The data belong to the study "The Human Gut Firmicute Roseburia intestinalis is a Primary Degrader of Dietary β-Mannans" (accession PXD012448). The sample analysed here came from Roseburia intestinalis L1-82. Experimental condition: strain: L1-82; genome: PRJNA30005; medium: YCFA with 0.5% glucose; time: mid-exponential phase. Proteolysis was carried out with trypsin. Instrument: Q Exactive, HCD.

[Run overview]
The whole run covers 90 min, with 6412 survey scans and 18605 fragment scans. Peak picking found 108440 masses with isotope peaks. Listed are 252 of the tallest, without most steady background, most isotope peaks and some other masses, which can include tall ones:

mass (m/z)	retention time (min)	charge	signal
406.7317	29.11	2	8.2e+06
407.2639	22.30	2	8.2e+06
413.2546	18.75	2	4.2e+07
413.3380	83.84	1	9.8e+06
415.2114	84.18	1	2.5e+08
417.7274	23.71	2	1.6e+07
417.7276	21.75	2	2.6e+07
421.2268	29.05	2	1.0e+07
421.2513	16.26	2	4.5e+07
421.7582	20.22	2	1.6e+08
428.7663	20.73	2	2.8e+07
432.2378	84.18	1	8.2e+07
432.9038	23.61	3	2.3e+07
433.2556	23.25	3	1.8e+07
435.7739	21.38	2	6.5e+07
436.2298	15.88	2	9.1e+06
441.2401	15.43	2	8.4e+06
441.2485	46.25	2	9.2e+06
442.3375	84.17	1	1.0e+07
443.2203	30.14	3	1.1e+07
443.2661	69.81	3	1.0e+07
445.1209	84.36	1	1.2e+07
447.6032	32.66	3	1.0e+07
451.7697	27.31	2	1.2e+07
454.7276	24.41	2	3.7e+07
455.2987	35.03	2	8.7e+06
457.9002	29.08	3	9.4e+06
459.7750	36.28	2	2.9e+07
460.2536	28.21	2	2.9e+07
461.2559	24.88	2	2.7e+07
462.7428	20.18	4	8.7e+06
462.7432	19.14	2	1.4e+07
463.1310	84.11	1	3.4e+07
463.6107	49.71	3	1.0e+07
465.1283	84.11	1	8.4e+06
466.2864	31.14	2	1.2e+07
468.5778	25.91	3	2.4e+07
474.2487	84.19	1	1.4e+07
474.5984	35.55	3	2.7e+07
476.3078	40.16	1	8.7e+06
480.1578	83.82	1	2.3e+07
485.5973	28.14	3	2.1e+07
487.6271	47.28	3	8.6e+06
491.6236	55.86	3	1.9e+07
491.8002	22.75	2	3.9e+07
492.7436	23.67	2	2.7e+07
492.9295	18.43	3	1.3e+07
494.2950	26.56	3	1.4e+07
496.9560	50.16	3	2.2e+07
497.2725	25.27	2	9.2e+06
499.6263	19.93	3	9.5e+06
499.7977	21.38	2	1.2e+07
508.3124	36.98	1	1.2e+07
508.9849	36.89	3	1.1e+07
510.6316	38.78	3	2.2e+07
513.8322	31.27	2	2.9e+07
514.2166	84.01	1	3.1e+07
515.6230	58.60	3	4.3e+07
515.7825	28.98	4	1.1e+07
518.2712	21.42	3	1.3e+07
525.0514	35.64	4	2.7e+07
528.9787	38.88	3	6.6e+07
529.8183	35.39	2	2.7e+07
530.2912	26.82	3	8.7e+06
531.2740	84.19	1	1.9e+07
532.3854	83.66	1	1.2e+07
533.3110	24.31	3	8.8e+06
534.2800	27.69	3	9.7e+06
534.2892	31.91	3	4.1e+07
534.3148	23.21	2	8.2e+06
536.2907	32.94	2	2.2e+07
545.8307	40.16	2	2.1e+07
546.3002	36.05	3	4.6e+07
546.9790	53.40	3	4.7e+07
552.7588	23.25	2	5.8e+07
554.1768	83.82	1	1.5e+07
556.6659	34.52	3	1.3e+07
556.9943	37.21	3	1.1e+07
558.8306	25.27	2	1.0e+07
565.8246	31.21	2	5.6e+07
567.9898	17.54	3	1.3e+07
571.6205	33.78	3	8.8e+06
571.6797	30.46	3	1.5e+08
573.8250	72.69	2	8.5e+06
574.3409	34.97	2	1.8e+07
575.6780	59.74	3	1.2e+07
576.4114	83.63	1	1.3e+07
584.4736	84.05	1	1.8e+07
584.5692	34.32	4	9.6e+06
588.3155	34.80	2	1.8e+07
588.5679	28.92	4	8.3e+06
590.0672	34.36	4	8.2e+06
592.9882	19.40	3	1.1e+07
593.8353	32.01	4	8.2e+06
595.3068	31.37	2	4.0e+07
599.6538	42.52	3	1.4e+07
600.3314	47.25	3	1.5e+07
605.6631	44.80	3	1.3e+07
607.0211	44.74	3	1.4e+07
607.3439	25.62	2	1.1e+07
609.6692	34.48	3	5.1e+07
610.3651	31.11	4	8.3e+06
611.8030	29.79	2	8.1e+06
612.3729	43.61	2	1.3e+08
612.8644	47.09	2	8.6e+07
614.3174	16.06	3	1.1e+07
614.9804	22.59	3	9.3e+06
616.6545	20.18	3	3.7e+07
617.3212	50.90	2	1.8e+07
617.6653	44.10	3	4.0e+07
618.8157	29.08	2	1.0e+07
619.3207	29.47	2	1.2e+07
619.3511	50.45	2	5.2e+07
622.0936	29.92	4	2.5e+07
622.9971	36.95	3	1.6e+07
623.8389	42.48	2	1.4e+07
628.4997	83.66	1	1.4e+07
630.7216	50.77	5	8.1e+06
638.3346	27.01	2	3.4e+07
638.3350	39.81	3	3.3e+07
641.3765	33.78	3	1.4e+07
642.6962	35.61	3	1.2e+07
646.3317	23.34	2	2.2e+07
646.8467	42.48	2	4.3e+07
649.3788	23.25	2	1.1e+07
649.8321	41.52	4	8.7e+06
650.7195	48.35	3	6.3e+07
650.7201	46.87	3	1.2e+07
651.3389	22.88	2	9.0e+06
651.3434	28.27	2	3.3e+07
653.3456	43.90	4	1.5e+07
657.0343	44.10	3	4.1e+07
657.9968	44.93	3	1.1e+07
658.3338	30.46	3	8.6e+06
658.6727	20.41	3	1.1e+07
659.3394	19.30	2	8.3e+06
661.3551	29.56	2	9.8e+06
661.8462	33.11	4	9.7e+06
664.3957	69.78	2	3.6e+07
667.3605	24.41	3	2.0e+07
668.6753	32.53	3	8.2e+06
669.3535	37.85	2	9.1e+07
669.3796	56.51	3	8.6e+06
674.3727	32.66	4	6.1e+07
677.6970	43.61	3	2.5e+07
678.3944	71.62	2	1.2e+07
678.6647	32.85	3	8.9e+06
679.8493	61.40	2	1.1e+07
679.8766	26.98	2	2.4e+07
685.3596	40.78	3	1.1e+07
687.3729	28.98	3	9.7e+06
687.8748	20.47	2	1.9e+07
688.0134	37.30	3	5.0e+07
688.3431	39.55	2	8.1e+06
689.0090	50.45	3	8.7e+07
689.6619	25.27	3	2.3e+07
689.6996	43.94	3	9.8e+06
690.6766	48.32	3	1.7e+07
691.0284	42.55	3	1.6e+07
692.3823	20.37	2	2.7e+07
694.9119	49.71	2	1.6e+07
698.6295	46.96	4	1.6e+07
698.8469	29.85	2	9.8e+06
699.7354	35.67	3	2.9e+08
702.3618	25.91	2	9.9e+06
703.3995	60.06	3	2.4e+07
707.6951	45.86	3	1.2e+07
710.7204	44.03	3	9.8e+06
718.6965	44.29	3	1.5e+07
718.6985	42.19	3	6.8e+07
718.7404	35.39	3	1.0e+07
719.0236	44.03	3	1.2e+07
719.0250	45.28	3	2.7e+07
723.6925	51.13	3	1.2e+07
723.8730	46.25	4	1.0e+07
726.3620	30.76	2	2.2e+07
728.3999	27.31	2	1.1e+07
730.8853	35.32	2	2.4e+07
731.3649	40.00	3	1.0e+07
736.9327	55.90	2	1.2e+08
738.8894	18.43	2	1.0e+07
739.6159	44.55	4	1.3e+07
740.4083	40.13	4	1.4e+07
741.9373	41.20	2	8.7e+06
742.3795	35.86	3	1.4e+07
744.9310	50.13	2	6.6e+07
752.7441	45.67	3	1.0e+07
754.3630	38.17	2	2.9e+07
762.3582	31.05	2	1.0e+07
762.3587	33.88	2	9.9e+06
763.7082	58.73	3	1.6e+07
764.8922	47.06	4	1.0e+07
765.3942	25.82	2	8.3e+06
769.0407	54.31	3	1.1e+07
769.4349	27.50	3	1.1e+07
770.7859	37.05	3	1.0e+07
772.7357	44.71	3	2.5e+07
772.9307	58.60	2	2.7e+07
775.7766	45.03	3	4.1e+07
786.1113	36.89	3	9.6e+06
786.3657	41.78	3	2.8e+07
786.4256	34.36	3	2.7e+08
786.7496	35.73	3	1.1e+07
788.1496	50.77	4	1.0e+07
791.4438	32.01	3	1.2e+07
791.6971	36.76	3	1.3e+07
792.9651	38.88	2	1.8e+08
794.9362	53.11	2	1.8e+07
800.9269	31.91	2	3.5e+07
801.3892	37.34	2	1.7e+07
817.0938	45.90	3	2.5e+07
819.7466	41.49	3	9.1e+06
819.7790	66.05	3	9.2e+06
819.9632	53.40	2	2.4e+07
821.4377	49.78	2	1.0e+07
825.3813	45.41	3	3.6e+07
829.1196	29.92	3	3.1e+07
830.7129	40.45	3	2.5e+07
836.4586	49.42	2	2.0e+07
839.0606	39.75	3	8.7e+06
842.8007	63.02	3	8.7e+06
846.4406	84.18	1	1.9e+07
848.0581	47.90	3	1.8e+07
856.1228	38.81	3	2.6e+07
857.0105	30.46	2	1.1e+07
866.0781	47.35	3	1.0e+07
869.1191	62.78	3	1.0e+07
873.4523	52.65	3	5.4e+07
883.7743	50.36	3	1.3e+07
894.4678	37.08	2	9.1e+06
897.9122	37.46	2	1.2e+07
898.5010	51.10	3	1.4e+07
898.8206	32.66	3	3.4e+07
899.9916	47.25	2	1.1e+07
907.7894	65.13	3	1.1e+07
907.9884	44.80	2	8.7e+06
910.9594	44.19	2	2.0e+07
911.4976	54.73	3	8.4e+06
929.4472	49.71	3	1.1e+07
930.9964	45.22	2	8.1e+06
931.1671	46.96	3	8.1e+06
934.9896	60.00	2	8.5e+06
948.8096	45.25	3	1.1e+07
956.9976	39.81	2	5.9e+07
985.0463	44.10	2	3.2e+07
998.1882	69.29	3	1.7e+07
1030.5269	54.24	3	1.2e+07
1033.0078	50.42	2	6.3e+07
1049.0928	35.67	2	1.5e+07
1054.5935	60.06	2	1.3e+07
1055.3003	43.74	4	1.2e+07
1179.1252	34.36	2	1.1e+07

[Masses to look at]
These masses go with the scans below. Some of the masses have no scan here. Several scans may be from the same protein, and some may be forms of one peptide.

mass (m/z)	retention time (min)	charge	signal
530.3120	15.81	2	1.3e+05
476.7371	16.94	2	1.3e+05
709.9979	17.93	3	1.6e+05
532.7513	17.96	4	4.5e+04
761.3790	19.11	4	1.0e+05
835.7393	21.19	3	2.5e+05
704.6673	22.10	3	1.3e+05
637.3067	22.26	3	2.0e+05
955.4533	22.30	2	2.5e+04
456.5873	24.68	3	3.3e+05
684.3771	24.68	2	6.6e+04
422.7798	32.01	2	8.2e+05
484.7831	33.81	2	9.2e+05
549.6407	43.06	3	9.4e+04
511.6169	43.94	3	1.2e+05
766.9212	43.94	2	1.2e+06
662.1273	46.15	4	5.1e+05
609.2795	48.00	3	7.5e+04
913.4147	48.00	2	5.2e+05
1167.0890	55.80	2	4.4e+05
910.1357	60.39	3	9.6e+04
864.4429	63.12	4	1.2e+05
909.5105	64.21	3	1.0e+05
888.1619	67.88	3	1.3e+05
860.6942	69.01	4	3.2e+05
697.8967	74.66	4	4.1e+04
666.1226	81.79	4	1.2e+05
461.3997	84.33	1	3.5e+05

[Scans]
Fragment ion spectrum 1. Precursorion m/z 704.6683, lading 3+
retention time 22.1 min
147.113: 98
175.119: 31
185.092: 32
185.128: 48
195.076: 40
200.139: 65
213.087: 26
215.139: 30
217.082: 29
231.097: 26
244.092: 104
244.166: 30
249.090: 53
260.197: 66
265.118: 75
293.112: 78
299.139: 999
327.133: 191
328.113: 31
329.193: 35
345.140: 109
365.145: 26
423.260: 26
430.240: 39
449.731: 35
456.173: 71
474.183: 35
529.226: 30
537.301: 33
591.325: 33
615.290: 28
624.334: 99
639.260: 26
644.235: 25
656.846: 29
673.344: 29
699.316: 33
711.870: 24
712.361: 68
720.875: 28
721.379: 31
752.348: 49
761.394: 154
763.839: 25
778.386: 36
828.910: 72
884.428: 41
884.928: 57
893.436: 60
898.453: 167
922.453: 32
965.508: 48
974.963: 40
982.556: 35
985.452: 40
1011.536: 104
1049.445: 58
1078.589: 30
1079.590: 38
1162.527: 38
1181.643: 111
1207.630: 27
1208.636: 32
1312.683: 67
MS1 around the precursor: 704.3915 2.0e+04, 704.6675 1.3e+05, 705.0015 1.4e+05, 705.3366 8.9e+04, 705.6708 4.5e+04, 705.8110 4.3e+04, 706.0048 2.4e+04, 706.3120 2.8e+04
Rank 1: YYETDQMGIIHHSNYIK (99%)
Fragment ions: 147.113 y1, 260.197 y2, 423.260 y3, 537.301 y4, 624.334 y5, 761.394 y6, 898.453 y7, 449.731 y7^2, 1011.536 y8, 1181.643 y10, 591.325 y10^2, 1312.683 y11, 656.846 y11^2, 720.875 y12^2, 778.386 y13^2, 828.910 y14^2, 893.436 y15^2, 974.963 y16^2, 327.133 b2, 456.173 b3, 711.870 y12-18^2, 712.361 y12-17^2, 884.428 y15-18^2, 299.139 a2, 213.087 int ET-18, 217.082 int TD, 231.097 int ET, 244.092 int DQ, 265.118 int YE-28, 293.112 int YE, 345.140 int TDQ, 365.145 int SNY, 474.183 int ETDQ, 721.379 y12^2 iso1, 884.928 y15-18^2 iso1

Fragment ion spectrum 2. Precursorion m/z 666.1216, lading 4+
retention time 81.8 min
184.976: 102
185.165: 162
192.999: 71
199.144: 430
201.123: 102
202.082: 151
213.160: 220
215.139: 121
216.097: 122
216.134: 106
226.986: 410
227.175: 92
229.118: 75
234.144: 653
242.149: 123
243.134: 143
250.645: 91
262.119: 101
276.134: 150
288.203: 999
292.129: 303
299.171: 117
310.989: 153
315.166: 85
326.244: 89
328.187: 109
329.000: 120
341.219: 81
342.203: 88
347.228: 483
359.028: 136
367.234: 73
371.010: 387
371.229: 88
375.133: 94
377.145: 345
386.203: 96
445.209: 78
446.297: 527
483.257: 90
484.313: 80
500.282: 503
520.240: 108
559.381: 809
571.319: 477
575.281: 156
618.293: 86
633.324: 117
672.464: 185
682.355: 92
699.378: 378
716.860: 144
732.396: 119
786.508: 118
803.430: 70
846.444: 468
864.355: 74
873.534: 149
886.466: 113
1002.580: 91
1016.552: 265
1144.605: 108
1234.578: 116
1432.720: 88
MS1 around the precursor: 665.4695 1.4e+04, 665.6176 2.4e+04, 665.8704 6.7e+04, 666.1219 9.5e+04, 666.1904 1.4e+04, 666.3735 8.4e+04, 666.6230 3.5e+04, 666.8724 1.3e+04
Rank 1: VVFNDIC[Carbamidomethyl]DVLKEILESNILVISK with an M+1 precursor (99%)
Fragment ions: 234.144 y2, 347.228 y3, 446.297 y4, 559.381 y5, 672.464 y6, 786.508 y7, 873.534 y8, 1002.580 y9, 199.144 b2, 575.281 b5, 1432.720 b12, 716.860 b12^2, 216.134 y2-18, 215.139 y4-17^2, 315.166 int SNI, 326.244 int ILV, 328.187 int DVL, 341.219 int NIL, 371.229 int LKE, 375.133 int C[Carbamidomethyl]DV, 377.145 int FND, 484.313 int LKEI

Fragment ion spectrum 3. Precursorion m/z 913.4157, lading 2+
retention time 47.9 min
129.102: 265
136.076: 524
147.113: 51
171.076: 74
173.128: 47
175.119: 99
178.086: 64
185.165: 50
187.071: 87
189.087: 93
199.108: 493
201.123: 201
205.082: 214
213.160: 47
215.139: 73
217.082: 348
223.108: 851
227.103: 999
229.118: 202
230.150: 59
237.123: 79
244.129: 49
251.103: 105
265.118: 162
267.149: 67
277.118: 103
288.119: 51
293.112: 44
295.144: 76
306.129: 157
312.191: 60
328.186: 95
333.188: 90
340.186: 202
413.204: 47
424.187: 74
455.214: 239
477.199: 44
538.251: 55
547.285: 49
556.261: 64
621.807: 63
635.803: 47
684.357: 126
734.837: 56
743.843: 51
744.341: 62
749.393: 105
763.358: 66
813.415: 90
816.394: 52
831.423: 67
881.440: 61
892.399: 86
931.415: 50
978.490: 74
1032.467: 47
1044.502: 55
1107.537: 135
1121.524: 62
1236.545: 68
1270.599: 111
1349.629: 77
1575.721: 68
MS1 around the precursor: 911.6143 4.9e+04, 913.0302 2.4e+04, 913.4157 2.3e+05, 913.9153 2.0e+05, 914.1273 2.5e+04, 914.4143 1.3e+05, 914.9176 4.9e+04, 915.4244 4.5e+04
Rank 1: SYPEIDTKFFEYTDA (90%)
Fragment ions: 205.082 y2, 306.129 y3, 1121.524 y9, 1236.545 y10, 1349.629 y11, 1575.721 y13, 251.103 b2, 477.199 b4, 187.071 y2-18, 288.119 y3-18, 223.108 a2, 340.186 int PEI, 424.187 int FFE, 455.214 int PEID, 556.261 int PEIDT, 684.357 int PEIDTK, 136.076 Y immonium

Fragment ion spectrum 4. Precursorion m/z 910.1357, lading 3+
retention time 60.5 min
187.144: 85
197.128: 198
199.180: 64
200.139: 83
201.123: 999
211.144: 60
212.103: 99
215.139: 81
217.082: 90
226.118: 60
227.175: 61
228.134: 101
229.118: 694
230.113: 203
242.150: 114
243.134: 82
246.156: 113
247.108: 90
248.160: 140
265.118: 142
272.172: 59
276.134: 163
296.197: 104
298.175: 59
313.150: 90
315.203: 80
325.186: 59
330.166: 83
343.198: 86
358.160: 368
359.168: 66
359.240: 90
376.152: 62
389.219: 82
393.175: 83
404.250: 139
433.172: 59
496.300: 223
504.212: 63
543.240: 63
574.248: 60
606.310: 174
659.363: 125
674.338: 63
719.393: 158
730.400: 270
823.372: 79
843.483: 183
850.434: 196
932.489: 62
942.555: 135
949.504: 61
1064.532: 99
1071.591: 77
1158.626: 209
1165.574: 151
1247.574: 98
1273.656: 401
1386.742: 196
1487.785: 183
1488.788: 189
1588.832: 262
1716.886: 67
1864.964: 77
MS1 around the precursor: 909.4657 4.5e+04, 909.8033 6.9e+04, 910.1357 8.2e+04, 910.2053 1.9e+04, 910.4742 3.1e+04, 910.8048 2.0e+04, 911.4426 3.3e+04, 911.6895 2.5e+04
Rank 1: DLEYTGAIFQTTIDSEVIAYHIAR with an M+2 precursor (99%)
Fragment ions: 246.156 y2, 359.240 y3, 496.300 y4, 659.363 y5, 730.400 y6, 843.483 y7, 942.555 y8, 1071.591 y9, 1158.626 y10, 1273.656 y11, 1386.742 y12, 1487.785 y13, 1588.832 y14, 1716.886 y15, 932.489 y16^2, 229.118 b2, 358.160 b3, 850.434 y15-17^2, 201.123 a2, 330.166 a3, 187.144 int TI-28, 197.128 int TI-18, 212.103 int QT-18, 215.139 int TI, 217.082 int SE, 230.113 int QT, 242.150 int GAI, 243.134 int LE, 247.108 int YT-18, 265.118 int YT, 276.134 int FQ, 343.198 int TGAI, 389.219 int IFQ, 393.175 int YTGA, 1488.788 y13 iso1

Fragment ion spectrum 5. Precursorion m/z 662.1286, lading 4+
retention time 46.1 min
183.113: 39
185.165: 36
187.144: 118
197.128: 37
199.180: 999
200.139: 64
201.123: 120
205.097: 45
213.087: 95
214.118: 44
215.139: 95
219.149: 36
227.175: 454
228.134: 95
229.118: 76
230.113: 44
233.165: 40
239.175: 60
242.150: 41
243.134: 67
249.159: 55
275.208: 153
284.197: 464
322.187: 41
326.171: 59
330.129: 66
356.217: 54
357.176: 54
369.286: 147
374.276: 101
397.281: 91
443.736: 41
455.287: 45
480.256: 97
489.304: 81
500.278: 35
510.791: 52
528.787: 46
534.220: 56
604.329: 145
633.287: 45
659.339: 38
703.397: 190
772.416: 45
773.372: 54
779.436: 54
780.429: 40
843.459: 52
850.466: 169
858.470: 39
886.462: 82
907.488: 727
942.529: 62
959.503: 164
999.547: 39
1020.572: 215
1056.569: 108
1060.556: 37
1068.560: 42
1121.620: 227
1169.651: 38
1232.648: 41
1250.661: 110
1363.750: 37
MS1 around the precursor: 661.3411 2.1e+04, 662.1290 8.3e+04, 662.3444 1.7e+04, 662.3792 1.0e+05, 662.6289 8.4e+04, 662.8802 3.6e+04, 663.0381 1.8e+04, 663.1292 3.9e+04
Rank 1: LLGILSTKENVNLETLGFVDDVKK (99%)
Fragment ions: 275.208 y2, 374.276 y3, 489.304 y4, 604.329 y5, 703.397 y6, 850.466 y7, 907.488 y8, 1020.572 y9, 510.791 y9^2, 1121.620 y10, 1250.661 y11, 1363.750 y12, 1068.560 y19^2, 227.175 b2, 284.197 b3, 397.281 b4, 1232.648 y11-18, 199.180 a2, 369.286 a4, 183.113 int LS-18, 187.144 int TL-28, 197.128 int TL-18, 200.139 int NL-28, 201.123 int LS, 205.097 int GF, 214.118 int NV, 215.139 int TL, 228.134 int NL, 243.134 int LE, 330.129 int VDD, 357.176 int NLE

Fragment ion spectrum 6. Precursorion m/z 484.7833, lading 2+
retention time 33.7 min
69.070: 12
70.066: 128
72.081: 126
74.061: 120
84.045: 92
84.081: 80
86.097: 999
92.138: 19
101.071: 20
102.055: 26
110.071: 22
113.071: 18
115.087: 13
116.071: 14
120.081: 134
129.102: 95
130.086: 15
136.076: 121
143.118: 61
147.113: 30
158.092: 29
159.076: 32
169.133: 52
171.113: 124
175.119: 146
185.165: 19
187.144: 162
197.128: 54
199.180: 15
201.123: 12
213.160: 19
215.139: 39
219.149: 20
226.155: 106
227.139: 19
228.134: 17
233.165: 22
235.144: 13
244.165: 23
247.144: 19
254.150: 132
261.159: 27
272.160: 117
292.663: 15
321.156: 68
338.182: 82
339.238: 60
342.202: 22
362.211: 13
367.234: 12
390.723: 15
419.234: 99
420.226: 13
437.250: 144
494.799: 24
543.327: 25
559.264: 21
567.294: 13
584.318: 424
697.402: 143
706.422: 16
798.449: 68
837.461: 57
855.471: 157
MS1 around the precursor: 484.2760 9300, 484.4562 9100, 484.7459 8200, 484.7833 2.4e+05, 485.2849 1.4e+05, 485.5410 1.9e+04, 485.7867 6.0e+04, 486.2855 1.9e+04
Rank 1: LGTLFVYR (99%)
Fragment ions: 175.119 y1, 338.182 y2, 437.250 y3, 584.318 y4, 292.663 y4^2, 697.402 y5, 798.449 y6, 855.471 y7, 171.113 b2, 272.160 b3, 158.092 y1-17, 321.156 y2-17, 420.226 y3-17, 567.294 y4-17, 390.723 y6-18^2, 837.461 y7-18, 419.234 y7-18^2, 254.150 b3-18, 367.234 b4-18, 143.118 a2, 244.165 a3, 159.076 int GT, 187.144 int TL-28, 197.128 int TL-18, 215.139 int TL, 219.149 int FV-28, 233.165 int LF-28, 247.144 int FV, 261.159 int LF, 72.081 V immonium, 74.061 T immonium, 86.097 L/I immonium, 120.081 F immonium, 136.076 Y immonium

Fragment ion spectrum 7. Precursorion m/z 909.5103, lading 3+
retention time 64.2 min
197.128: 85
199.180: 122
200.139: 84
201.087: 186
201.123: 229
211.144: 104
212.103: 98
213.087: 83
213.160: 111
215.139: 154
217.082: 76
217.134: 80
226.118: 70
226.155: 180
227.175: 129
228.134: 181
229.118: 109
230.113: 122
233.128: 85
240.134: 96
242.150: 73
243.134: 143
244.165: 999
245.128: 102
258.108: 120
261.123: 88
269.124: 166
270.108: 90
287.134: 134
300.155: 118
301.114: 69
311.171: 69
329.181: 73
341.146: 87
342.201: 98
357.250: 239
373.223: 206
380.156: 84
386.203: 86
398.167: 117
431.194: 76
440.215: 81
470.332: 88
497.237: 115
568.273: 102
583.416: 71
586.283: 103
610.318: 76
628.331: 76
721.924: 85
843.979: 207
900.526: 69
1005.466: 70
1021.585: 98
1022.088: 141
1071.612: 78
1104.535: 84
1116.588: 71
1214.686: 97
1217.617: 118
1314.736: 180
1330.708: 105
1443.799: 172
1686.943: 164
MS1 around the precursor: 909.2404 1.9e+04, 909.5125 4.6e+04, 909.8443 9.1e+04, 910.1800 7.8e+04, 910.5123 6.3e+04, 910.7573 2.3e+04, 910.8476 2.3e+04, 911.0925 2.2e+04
Rank 1: no confident match

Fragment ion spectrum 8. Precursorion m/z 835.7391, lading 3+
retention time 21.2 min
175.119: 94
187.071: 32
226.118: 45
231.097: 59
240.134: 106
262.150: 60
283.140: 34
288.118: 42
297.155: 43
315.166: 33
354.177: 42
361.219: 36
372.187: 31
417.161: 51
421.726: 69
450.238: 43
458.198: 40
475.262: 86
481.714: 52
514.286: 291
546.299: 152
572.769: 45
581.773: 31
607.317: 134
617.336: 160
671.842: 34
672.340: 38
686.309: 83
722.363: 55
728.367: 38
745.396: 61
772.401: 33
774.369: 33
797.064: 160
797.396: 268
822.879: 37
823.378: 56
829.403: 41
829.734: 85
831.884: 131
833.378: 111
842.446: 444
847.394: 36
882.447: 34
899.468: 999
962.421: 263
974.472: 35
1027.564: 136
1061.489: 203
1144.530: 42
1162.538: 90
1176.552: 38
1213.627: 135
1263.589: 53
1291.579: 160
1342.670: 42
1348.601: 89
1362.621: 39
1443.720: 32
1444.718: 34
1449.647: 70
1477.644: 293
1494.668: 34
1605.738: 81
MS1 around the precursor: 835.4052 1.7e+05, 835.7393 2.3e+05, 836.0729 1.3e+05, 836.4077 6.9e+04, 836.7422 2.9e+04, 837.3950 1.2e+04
Rank 1: unassigned

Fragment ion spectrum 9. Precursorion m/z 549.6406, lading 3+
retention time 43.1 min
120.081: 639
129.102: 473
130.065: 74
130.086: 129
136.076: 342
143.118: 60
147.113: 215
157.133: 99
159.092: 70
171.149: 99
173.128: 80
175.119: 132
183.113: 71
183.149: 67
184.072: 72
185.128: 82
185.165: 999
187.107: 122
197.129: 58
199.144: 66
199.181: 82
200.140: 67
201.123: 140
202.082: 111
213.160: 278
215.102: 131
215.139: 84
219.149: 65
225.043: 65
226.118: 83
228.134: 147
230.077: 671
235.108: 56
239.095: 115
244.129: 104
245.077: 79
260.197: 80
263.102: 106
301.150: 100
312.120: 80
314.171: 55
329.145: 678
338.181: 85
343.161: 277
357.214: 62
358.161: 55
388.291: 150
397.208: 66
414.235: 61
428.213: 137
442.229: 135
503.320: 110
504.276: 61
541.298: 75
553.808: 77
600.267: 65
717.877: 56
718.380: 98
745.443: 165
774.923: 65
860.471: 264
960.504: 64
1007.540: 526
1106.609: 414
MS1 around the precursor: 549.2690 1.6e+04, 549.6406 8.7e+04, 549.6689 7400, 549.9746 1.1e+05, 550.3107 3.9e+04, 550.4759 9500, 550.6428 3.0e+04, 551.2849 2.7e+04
Rank 1: VLNDVVFDELDKIK (99%)
Fragment ions: 147.113 y1, 260.197 y2, 388.291 y3, 503.320 y4, 745.443 y6, 860.471 y7, 1007.540 y8, 504.276 y8^2, 1106.609 y9, 553.808 y9^2, 717.877 y12^2, 213.160 b2, 442.229 b4, 541.298 b5, 129.102 y1-18, 130.086 y1-17, 185.165 a2, 414.235 a4, 171.149 int VV-28, 187.107 int DV-28, 199.144 int VV, 200.140 int LN-28, 202.082 int ND-28, 215.102 int DV, 228.134 int LN, 230.077 int ND, 235.108 int FD-28, 244.129 int DK, 245.077 int DE, 263.102 int FD, 314.171 int DVV, 329.145 int NDV, 343.161 int LND, 357.214 int LDK, 358.161 int DEL, 428.213 int NDVV, 120.081 F immonium, 718.380 y12^2 iso1

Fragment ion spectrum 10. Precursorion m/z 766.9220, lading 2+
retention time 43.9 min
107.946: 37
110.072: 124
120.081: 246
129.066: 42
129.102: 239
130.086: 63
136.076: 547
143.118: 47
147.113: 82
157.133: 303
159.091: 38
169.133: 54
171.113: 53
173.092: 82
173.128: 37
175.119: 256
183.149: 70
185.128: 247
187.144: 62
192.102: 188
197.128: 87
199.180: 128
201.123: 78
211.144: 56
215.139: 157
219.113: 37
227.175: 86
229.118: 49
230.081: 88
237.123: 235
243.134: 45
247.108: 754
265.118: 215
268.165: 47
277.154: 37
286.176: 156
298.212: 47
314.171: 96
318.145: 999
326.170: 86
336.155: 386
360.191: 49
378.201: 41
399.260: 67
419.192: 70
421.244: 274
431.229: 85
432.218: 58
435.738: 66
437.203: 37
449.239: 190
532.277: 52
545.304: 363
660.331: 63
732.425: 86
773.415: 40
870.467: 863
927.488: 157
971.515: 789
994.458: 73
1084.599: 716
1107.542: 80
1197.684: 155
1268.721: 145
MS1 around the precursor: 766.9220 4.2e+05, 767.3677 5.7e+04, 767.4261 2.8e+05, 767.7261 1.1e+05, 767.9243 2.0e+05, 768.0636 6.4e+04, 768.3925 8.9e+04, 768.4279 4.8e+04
Rank 1: YTAIITPIDIAGER (99%)
Fragment ions: 175.119 y1, 432.218 y4, 545.304 y5, 660.331 y6, 773.415 y7, 870.467 y8, 435.738 y8^2, 971.515 y9, 1084.599 y10, 1197.684 y11, 1268.721 y12, 265.118 b2, 336.155 b3, 449.239 b4, 378.201 y7-18^2, 247.108 b2-18, 318.145 b3-18, 431.229 b4-18, 237.123 a2, 421.244 a4, 129.066 int AG, 157.133 int AI-28, 173.092 int TA, 183.149 int PI-28, 185.128 int AI, 187.144 int IT-28, 197.128 int IT-18, 199.180 int II-28, 201.123 int ID-28, 211.144 int PI, 215.139 int IT, 227.175 int II, 229.118 int ID, 268.165 int TAI-18, 286.176 int TAI, 298.212 int AII, 326.170 int PID, 399.260 int TAII, 136.076 Y immonium

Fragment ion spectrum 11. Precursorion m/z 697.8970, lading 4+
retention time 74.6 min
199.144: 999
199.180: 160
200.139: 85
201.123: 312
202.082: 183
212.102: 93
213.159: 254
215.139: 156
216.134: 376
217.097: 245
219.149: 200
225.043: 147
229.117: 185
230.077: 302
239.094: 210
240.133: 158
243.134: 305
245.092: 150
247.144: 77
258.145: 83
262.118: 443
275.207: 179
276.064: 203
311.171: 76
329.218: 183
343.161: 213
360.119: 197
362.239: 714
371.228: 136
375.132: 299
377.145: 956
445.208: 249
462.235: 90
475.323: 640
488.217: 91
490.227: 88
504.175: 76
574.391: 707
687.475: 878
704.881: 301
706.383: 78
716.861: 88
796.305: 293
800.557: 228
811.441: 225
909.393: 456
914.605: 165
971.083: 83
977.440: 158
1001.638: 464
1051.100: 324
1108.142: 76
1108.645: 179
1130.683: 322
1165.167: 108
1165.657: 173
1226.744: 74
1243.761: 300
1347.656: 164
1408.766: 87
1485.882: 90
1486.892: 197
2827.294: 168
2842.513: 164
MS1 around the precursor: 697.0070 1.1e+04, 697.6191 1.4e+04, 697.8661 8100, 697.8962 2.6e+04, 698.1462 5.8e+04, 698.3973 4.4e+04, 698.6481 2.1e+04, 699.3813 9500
Rank 1: VVFNDIC[Carbamidomethyl]DVLKEILESNILVISKK (99%)
Fragment ions: 275.207 y2, 362.239 y3, 475.323 y4, 574.391 y5, 687.475 y6, 800.557 y7, 914.605 y8, 1001.638 y9, 1130.683 y10, 1243.761 y11, 1485.882 y13, 971.083 y17^2, 1051.100 y18^2, 199.144 b2, 716.861 b12^2, 1226.744 y11-17, 329.218 int ISK, 343.161 int NDI, 371.228 int LKE, 375.132 int C[Carbamidomethyl]DV, 377.145 int FND, 488.217 int IC[Carbamidomethyl]DV, 490.227 int FNDI, 504.175 int DIC[Carbamidomethyl]D

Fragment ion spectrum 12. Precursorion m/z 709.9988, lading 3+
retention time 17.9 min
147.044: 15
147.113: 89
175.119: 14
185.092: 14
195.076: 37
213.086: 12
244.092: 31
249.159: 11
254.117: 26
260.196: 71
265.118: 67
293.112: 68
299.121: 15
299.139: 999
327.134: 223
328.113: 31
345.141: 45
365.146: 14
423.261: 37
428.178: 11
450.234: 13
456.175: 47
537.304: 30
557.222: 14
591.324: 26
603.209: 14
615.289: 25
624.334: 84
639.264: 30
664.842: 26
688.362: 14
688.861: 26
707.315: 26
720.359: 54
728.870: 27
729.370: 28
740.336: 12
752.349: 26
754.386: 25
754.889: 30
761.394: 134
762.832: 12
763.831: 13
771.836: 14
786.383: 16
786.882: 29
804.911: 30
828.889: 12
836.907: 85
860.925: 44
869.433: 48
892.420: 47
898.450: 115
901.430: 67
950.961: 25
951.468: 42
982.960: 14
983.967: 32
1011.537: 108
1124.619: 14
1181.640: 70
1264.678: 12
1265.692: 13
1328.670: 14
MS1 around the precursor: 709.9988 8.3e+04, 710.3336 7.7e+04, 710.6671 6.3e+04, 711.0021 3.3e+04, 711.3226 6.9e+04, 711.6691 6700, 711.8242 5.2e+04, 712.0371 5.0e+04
Compared with scan 1, this peptide measures about 15.99 Da heavier. Recurring here: that scan's y3, y4, y5, y6, y7, y8, y10 and y10^2. Moved by the same mass, divided by the ion's charge: scan 1's y11 to 1328.670, y11^2 to 664.842, y12^2 to 728.870, y13^2 to 786.383, y14^2 to 836.907.
Rank 1: YYETDQM[Oxidation]GIIHHSNYIK (99%)
Fragment ions: 147.113 y1, 260.196 y2, 423.261 y3, 537.304 y4, 624.334 y5, 761.394 y6, 898.450 y7, 1011.537 y8, 1124.619 y9, 1181.640 y10, 591.324 y10^2, 1328.670 y11, 664.842 y11^2, 728.870 y12^2, 786.383 y13^2, 836.907 y14^2, 901.430 y15^2, 982.960 y16^2, 327.134 b2, 456.175 b3, 557.222 b4, 1264.678 y11-64, 720.359 y12-17^2, 754.386 y13-64^2, 804.911 y14-64^2, 869.433 y15-64^2, 892.420 y15-18^2, 950.961 y16-64^2, 299.139 a2, 428.178 a3, 244.092 int DQ, 265.118 int YE-28, 293.112 int YE, 345.141 int TDQ, 365.146 int SNY, 729.370 y12^2 iso1, 754.889 y13-64^2 iso1, 786.882 y13^2 iso1, 951.468 y16-64^2 iso1, 1265.692 y11-64 iso1

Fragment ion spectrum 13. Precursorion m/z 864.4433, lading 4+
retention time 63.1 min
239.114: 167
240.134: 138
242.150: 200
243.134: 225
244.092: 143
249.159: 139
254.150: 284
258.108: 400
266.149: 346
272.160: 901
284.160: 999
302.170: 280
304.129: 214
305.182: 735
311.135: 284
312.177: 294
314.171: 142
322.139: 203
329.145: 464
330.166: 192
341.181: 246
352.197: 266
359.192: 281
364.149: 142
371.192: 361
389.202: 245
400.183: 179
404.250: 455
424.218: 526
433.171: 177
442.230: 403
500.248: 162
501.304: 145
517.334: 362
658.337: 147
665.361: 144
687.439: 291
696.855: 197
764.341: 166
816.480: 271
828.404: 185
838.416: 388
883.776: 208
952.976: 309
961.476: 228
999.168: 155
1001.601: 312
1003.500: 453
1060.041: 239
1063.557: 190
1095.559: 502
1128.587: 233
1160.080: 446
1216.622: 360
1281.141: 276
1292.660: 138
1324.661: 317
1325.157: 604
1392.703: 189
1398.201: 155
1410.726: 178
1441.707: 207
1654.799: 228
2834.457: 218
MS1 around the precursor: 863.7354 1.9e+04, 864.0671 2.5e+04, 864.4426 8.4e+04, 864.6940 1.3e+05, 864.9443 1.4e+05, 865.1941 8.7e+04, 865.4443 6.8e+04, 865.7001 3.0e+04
Rank 1: SAISTLSFSELEAITHIFDEM[Oxidation]DGKEGILVASK (99%)
Fragment ions: 305.182 y3, 404.250 y4, 517.334 y5, 687.439 y7, 816.480 y8, 1001.601 y10, 501.304 y10^2, 1392.703 y13, 696.855 y13^2, 1654.799 y15, 952.976 y17^2, 1003.500 y18^2, 1060.041 y19^2, 1095.559 y20^2, 1160.080 y21^2, 1216.622 y22^2, 1281.141 y23^2, 1324.661 y24^2, 1398.201 y25^2, 1441.707 y26^2, 961.476 y26^3, 999.168 y27^3, 272.160 b3, 359.192 b4, 1063.557 y20-64^2, 1292.660 y24-64^2, 254.150 b3-18, 341.181 b4-18, 442.230 b5-18, 239.114 int TH, 243.134 int EL, 284.160 int IST-18, 302.170 int IST, 304.129 int SFS-18, 314.171 int LEA, 322.139 int SFS, 330.166 int SEL, 352.197 int ITH, 364.149 int FSE, 389.202 int STLS, 1325.157 y24^2 iso1

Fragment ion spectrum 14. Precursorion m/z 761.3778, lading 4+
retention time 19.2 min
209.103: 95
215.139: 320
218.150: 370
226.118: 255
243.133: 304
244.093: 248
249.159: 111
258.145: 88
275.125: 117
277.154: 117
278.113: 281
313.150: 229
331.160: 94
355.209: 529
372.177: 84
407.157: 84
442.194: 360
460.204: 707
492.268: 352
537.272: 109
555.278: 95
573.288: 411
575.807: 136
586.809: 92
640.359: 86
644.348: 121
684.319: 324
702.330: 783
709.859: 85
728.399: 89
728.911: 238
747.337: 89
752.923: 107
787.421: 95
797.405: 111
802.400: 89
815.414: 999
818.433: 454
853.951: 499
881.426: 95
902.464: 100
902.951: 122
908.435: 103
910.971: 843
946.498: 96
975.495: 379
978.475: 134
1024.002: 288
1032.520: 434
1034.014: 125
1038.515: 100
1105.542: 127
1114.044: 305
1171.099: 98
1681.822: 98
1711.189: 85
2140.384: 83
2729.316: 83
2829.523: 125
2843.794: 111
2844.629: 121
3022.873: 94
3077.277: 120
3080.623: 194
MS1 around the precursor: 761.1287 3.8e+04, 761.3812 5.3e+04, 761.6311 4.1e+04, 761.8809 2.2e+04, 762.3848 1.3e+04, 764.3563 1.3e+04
Rank 1: SDKEIEIYNENADEIKIRPYEHHAK with an M+1 precursor (98%)
Fragment ions: 218.150 y2, 355.209 y3, 492.268 y4, 881.426 y7, 575.807 y9^2, 818.433 y13^2, 853.951 y14^2, 910.971 y15^2, 975.495 y16^2, 1032.520 y17^2, 1114.044 y18^2, 331.160 b3, 460.204 b4, 573.288 b5, 702.330 b6, 815.414 b7, 978.475 b8, 902.464 y15-17^2, 1024.002 y17-17^2, 1105.542 y18-17^2, 313.150 b3-18, 442.194 b4-18, 555.278 b5-18, 684.319 b6-18, 797.405 b7-18, 787.421 a7, 209.103 int HA, 215.139 int EI-28, 243.133 int EI, 244.093 int NE, 249.159 int IY-28, 258.145 int KE, 275.125 int HH, 277.154 int IY, 278.113 int YN, 372.177 int EIE, 407.157 int YNE

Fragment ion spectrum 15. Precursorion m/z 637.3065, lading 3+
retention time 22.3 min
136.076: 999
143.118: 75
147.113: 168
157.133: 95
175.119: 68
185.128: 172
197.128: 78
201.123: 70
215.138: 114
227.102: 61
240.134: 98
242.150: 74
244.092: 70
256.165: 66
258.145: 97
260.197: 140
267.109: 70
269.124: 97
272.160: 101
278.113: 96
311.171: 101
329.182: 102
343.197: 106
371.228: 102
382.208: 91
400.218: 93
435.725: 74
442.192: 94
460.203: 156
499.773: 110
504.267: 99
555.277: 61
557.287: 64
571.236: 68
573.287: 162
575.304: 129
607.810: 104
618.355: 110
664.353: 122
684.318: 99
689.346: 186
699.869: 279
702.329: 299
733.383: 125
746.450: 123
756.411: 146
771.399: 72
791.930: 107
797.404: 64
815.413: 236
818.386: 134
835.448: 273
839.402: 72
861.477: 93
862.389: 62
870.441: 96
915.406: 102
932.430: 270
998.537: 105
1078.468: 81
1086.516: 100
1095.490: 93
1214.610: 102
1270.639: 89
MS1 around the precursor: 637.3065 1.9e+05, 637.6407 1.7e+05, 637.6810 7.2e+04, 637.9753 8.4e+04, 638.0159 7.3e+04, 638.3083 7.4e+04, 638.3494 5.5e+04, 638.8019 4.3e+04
Rank 1: SDKEIEIYNENADEIK (99%)
Fragment ions: 147.113 y1, 260.197 y2, 504.267 y4, 575.304 y5, 689.346 y6, 818.386 y7, 932.430 y8, 1095.490 y9, 460.203 b4, 573.287 b5, 702.329 b6, 815.413 b7, 371.228 y3-18, 557.287 y5-18, 915.406 y8-17, 1078.468 y9-17, 442.192 b4-18, 555.277 b5-18, 684.318 b6-18, 797.404 b7-18, 240.134 int KE-18, 244.092 int NE, 258.145 int KE, 278.113 int YN, 136.076 Y immonium
Likely also present: KAGLSAIALTDHDTATGIR/3 at m/z 637.68, with 175.119 y1, 618.355 y6, 733.383 y7, 870.441 y8, 1086.516 y10, 1270.639 y12

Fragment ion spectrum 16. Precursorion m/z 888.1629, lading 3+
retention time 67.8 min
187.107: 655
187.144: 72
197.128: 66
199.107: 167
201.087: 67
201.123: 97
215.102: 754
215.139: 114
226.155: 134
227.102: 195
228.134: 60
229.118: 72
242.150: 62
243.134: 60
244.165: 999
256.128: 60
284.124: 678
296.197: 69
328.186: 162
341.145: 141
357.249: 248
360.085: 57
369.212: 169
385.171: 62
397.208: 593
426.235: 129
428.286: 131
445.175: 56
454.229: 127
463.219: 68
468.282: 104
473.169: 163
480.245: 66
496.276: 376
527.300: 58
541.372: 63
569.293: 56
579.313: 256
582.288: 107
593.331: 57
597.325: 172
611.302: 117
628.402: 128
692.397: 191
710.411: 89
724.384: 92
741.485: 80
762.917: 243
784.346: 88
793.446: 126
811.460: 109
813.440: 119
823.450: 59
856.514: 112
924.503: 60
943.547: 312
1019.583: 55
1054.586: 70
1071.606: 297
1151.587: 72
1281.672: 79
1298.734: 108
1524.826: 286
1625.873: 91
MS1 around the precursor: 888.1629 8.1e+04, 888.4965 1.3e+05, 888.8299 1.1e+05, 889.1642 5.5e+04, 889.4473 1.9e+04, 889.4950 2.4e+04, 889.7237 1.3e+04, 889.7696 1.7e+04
Rank 1: DVLPGEIVTITPEGGIQSDLSLALPK (99%)
Fragment ions: 244.165 y2, 357.249 y3, 428.286 y4, 541.372 y5, 628.402 y6, 741.485 y7, 856.514 y8, 943.547 y9, 1071.606 y10, 1298.734 y13, 1524.826 y15, 762.917 y15^2, 1625.873 y16, 813.440 y16^2, 215.102 b2, 328.186 b3, 611.302 b6, 724.384 b7, 823.450 b8, 924.503 b9, 226.155 y2-18, 1054.586 y10-17, 527.300 y10-18^2, 1019.583 b10-18, 187.107 a2, 187.144 int TI-28, 197.128 int TI-18, 199.107 int TP, 201.123 int VT, 215.139 int TI, 227.102 int PE, 228.134 int GGI, 229.118 int DL, 242.150 int IQ, 243.134 int EI, 284.124 int PGE, 341.145 int PEGG, 385.171 int TPEG, 397.208 int LPGE, 454.229 int PEGGI, 496.276 int PGEIV, 582.288 int PEGGIQ, 597.325 int PGEIVT

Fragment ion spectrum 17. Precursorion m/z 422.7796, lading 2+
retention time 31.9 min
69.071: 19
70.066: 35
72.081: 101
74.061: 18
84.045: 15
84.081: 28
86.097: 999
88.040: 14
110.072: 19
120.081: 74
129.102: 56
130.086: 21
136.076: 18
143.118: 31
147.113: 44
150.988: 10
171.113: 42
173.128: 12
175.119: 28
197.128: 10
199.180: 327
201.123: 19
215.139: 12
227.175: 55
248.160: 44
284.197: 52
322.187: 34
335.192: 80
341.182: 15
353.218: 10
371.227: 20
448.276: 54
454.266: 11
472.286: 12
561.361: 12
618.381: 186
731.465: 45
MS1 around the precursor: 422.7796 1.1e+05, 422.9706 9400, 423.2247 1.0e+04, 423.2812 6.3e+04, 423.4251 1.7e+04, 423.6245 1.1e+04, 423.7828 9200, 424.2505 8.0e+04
Rank 1: LLGILSTK (99%)
Fragment ions: 147.113 y1, 248.160 y2, 335.192 y3, 448.276 y4, 561.361 y5, 618.381 y6, 731.465 y7, 227.175 b2, 284.197 b3, 129.102 y1-18, 130.086 y1-17, 199.180 a2, 143.118 int LG-28, 171.113 int LG, 173.128 int LS-28, 201.123 int LS, 371.227 int GILS, 74.061 T immonium, 84.081 K-17 immonium, 86.097 L/I immonium

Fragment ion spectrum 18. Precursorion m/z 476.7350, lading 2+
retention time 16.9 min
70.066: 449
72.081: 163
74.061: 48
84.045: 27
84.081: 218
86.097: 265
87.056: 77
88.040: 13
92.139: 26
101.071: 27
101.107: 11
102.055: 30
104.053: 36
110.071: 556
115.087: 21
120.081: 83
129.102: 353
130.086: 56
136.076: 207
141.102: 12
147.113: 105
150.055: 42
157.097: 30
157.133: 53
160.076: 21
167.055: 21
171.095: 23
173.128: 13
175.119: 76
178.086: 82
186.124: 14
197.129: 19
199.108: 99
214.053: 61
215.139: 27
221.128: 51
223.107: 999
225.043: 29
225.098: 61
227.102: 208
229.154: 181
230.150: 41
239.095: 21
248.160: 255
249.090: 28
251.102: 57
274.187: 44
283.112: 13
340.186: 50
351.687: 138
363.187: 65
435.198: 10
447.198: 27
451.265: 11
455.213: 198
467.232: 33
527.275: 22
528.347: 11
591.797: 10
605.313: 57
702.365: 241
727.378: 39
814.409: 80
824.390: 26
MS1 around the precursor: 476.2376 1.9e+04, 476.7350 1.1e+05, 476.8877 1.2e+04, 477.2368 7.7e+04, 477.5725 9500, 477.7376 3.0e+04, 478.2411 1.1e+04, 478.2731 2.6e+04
Relative to scan 3, the neutral mass is about 873.36 Da lighter. Recurring here: that scan's b2. Shifted by that mass: that scan's y9 to 248.160 (y2 here), y10 to 363.187 (y3 here), y13 to 702.365 (y6 here).
Rank 1: SYPEIDTK (99%)
Fragment ions: 147.113 y1, 248.160 y2, 363.187 y3, 605.313 y5, 702.365 y6, 351.687 y6^2, 251.102 b2, 129.102 y1-18, 130.086 y1-17, 230.150 y2-18, 223.107 a2, 199.108 int PE-28, 227.102 int PE, 340.186 int PEI, 455.213 int PEID, 70.066 P immonium, 74.061 T immonium, 84.045 E-18 immonium, 84.081 K-17 immonium, 86.097 L/I immonium, 88.040 D immonium, 101.107 K immonium, 102.055 E immonium, 136.076 Y immonium

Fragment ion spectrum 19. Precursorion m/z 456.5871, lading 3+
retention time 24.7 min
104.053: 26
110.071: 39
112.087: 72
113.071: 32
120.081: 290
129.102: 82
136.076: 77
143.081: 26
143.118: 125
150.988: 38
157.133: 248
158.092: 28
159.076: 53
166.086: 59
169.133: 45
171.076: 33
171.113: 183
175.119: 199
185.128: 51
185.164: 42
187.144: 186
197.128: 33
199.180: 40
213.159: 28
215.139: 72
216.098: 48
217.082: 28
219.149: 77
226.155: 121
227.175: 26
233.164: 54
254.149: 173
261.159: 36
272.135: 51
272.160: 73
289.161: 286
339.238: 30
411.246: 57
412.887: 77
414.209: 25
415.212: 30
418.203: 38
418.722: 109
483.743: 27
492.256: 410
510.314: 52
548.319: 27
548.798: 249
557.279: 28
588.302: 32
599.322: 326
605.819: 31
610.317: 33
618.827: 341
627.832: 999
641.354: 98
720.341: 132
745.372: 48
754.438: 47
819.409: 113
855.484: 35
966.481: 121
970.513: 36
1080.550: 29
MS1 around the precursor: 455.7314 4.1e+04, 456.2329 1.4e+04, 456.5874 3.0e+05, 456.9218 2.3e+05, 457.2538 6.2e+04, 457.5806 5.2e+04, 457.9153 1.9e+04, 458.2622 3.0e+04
Against scan 6, the neutral mass is about 399.19 Da heavier. Recurring here: scan 6's b2, b3 and y1. Moved by the same mass, divided by the ion's charge: scan 6's y4^2 to 492.256 (y7^2 here).
Rank 1: LGTLFVYRENR (99%)
Fragment ions: 175.119 y1, 289.161 y2, 418.203 y3, 418.722 y6^2, 492.256 y7^2, 548.798 y8^2, 599.322 y9^2, 627.832 y10^2, 171.113 b2, 272.160 b3, 158.092 y1-17, 272.135 y2-17, 557.279 y4-17, 720.341 y5-17, 819.409 y6-17, 966.481 y7-17, 483.743 y7-17^2, 618.827 y10-18^2, 254.149 b3-18, 143.118 a2, 159.076 int GT, 187.144 int TL-28, 197.128 int TL-18, 215.139 int TL, 233.164 int LF-28, 261.159 int LF, 112.087 R-17 immonium, 120.081 F immonium, 136.076 Y immonium
Likely also present: AINTDTIMVHVR/3 at m/z 457.25, with 185.128 b2, 411.246 y3, 510.314 y4, 641.354 y5, 754.438 y6, 855.484 y7, 970.513 y8

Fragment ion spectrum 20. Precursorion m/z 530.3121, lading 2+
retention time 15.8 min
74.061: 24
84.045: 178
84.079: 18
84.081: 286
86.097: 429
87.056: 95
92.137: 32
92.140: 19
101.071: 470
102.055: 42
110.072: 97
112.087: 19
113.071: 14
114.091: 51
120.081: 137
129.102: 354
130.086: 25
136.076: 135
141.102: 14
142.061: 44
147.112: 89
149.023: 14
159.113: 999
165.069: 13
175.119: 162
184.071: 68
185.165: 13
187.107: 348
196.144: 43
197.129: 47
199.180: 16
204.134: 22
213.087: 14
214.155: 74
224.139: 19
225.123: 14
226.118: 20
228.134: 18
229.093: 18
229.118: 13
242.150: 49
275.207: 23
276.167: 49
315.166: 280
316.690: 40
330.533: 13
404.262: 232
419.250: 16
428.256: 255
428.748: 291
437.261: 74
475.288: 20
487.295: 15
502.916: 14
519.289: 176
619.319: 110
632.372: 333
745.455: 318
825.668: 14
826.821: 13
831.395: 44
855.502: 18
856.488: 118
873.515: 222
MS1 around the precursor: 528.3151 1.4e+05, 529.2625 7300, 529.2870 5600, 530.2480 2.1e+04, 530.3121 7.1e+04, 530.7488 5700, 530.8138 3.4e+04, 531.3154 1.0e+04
Rank 1: SVQLLDKTR (99%)
Fragment ions: 175.119 y1, 276.167 y2, 404.262 y3, 519.289 y4, 632.372 y5, 316.690 y5^2, 745.455 y6, 873.515 y7, 437.261 y7^2, 187.107 b2, 315.166 b3, 855.502 y7-18, 856.488 y7-17, 428.748 y7-17^2, 159.113 a2, 214.155 int QL-28, 228.134 int VQ, 229.118 int LD, 242.150 int QL, 74.061 T immonium, 84.045 Q-17 immonium, 84.081 K-17 immonium, 86.097 L/I immonium, 101.071 Q immonium, 112.087 R-17 immonium

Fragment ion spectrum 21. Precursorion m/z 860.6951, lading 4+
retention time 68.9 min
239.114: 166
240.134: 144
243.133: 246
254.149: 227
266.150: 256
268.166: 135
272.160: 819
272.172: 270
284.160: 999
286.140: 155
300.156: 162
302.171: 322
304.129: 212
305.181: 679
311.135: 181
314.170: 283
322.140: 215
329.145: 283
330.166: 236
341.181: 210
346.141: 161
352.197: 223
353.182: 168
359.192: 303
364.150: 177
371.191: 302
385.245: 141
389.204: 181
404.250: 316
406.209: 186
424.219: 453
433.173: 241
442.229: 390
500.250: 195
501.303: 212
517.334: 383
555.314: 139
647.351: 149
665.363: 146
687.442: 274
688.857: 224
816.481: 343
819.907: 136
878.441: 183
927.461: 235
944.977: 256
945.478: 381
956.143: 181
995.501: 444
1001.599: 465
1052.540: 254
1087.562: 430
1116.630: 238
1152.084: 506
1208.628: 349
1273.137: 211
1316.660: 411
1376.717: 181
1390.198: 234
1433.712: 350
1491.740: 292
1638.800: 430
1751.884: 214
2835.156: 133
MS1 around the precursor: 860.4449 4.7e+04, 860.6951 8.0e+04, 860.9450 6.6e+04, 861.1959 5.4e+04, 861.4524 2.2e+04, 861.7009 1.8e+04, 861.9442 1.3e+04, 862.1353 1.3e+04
Rank 1: SAISTLSFSELEAITHIFDEMDGKEGILVASK with an M+1 precursor (99%)
Fragment ions: 305.181 y3, 404.250 y4, 517.334 y5, 687.442 y7, 816.481 y8, 1001.599 y10, 501.303 y10^2, 1116.630 y11, 1376.717 y13, 688.857 y13^2, 1491.740 y14, 1638.800 y15, 819.907 y15^2, 1751.884 y16, 944.977 y17^2, 995.501 y18^2, 1087.562 y20^2, 1152.084 y21^2, 1208.628 y22^2, 1273.137 y23^2, 1316.660 y24^2, 1390.198 y25^2, 1433.712 y26^2, 956.143 y26^3, 272.160 b3, 359.192 b4, 254.149 b3-18, 341.181 b4-18, 442.229 b5-18, 555.314 b6-18, 239.114 int TH, 243.133 int EL, 284.160 int IST-18, 300.156 int EGI, 302.171 int IST, 304.129 int SFS-18, 314.170 int LEA, 322.140 int SFS, 330.166 int SEL, 346.141 int FSE-18, 352.197 int ITH, 364.150 int FSE, 389.204 int STLS, 945.478 y17^2 iso1

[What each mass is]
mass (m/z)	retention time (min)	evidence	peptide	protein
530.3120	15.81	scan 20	SVQLLDKTR	codY
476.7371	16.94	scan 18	SYPEIDTK	Acyl-CoA thioester hydrolase, YbgC/YbaW family (C7GEY4)
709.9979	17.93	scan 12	YYETDQM[Oxidation]GIIHHSNYIK	Acyl-CoA thioester hydrolase, YbgC/YbaW family (C7GEY4)
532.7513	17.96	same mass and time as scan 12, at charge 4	YYETDQM[Oxidation]GIIHHSNYIK	Acyl-CoA thioester hydrolase, YbgC/YbaW family (C7GEY4)
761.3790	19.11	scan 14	SDKEIEIYNENADEIKIRPYEHHAK with an M+1 precursor	Acyl-CoA thioester hydrolase, YbgC/YbaW family (C7GEY4)
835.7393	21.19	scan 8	unknown	-
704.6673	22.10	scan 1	YYETDQMGIIHHSNYIK	Acyl-CoA thioester hydrolase, YbgC/YbaW family (C7GEY4)
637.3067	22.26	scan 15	SDKEIEIYNENADEIK	Acyl-CoA thioester hydrolase, YbgC/YbaW family (C7GEY4)
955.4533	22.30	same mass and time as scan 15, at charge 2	SDKEIEIYNENADEIK	Acyl-CoA thioester hydrolase, YbgC/YbaW family (C7GEY4)
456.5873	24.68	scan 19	LGTLFVYRENR	codY
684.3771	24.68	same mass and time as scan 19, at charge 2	LGTLFVYRENR	codY
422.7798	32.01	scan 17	LLGILSTK	codY
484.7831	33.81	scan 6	LGTLFVYR	codY
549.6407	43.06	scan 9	VLNDVVFDELDKIK	codY
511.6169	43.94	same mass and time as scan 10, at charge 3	YTAIITPIDIAGER	codY
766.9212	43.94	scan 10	YTAIITPIDIAGER	codY
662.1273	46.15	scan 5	LLGILSTKENVNLETLGFVDDVKK	codY
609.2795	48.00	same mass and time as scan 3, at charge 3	SYPEIDTKFFEYTDA	Acyl-CoA thioester hydrolase, YbgC/YbaW family (C7GEY4)
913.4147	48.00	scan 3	SYPEIDTKFFEYTDA	Acyl-CoA thioester hydrolase, YbgC/YbaW family (C7GEY4)
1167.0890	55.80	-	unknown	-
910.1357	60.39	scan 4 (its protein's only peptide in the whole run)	DLEYTGAIFQTTIDSEVIAYHIAR with an M+2 precursor	purF (rests on one peptide)
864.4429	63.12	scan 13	SAISTLSFSELEAITHIFDEM[Oxidation]DGKEGILVASK	codY
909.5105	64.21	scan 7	unknown	-
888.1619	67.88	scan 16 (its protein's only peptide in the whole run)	DVLPGEIVTITPEGGIQSDLSLALPK	purF (rests on one peptide)
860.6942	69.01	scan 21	SAISTLSFSELEAITHIFDEMDGKEGILVASK with an M+1 precursor	codY
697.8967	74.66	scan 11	VVFNDIC[Carbamidomethyl]DVLKEILESNILVISKK	codY
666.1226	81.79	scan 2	VVFNDIC[Carbamidomethyl]DVLKEILESNILVISK with an M+1 precursor	codY
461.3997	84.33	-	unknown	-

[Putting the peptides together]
- Scans 1, 3, 12, 14, 15 and 18: 5 peptides of Acyl-CoA thioester hydrolase, YbgC/YbaW family (RIL182_03092, C7GEY4). These scans cover residues 2-43 and 140-154 of its 154 residues.
- Scans 2, 5, 6, 9, 10, 11, 13, 17, 19, 20 and 21: 10 peptides of Global transcriptional regulator CodY (codY, C7GBW9). These scans cover residues 2-10, 24-47, 82-130, 171-202 and 241-254 of its 261 residues.
- Scans 4 and 16: 2 peptides of Amidophosphoribosyltransferase (purF, C7GDM7). These scans cover residues 149-172 and 245-270 of its 494 residues.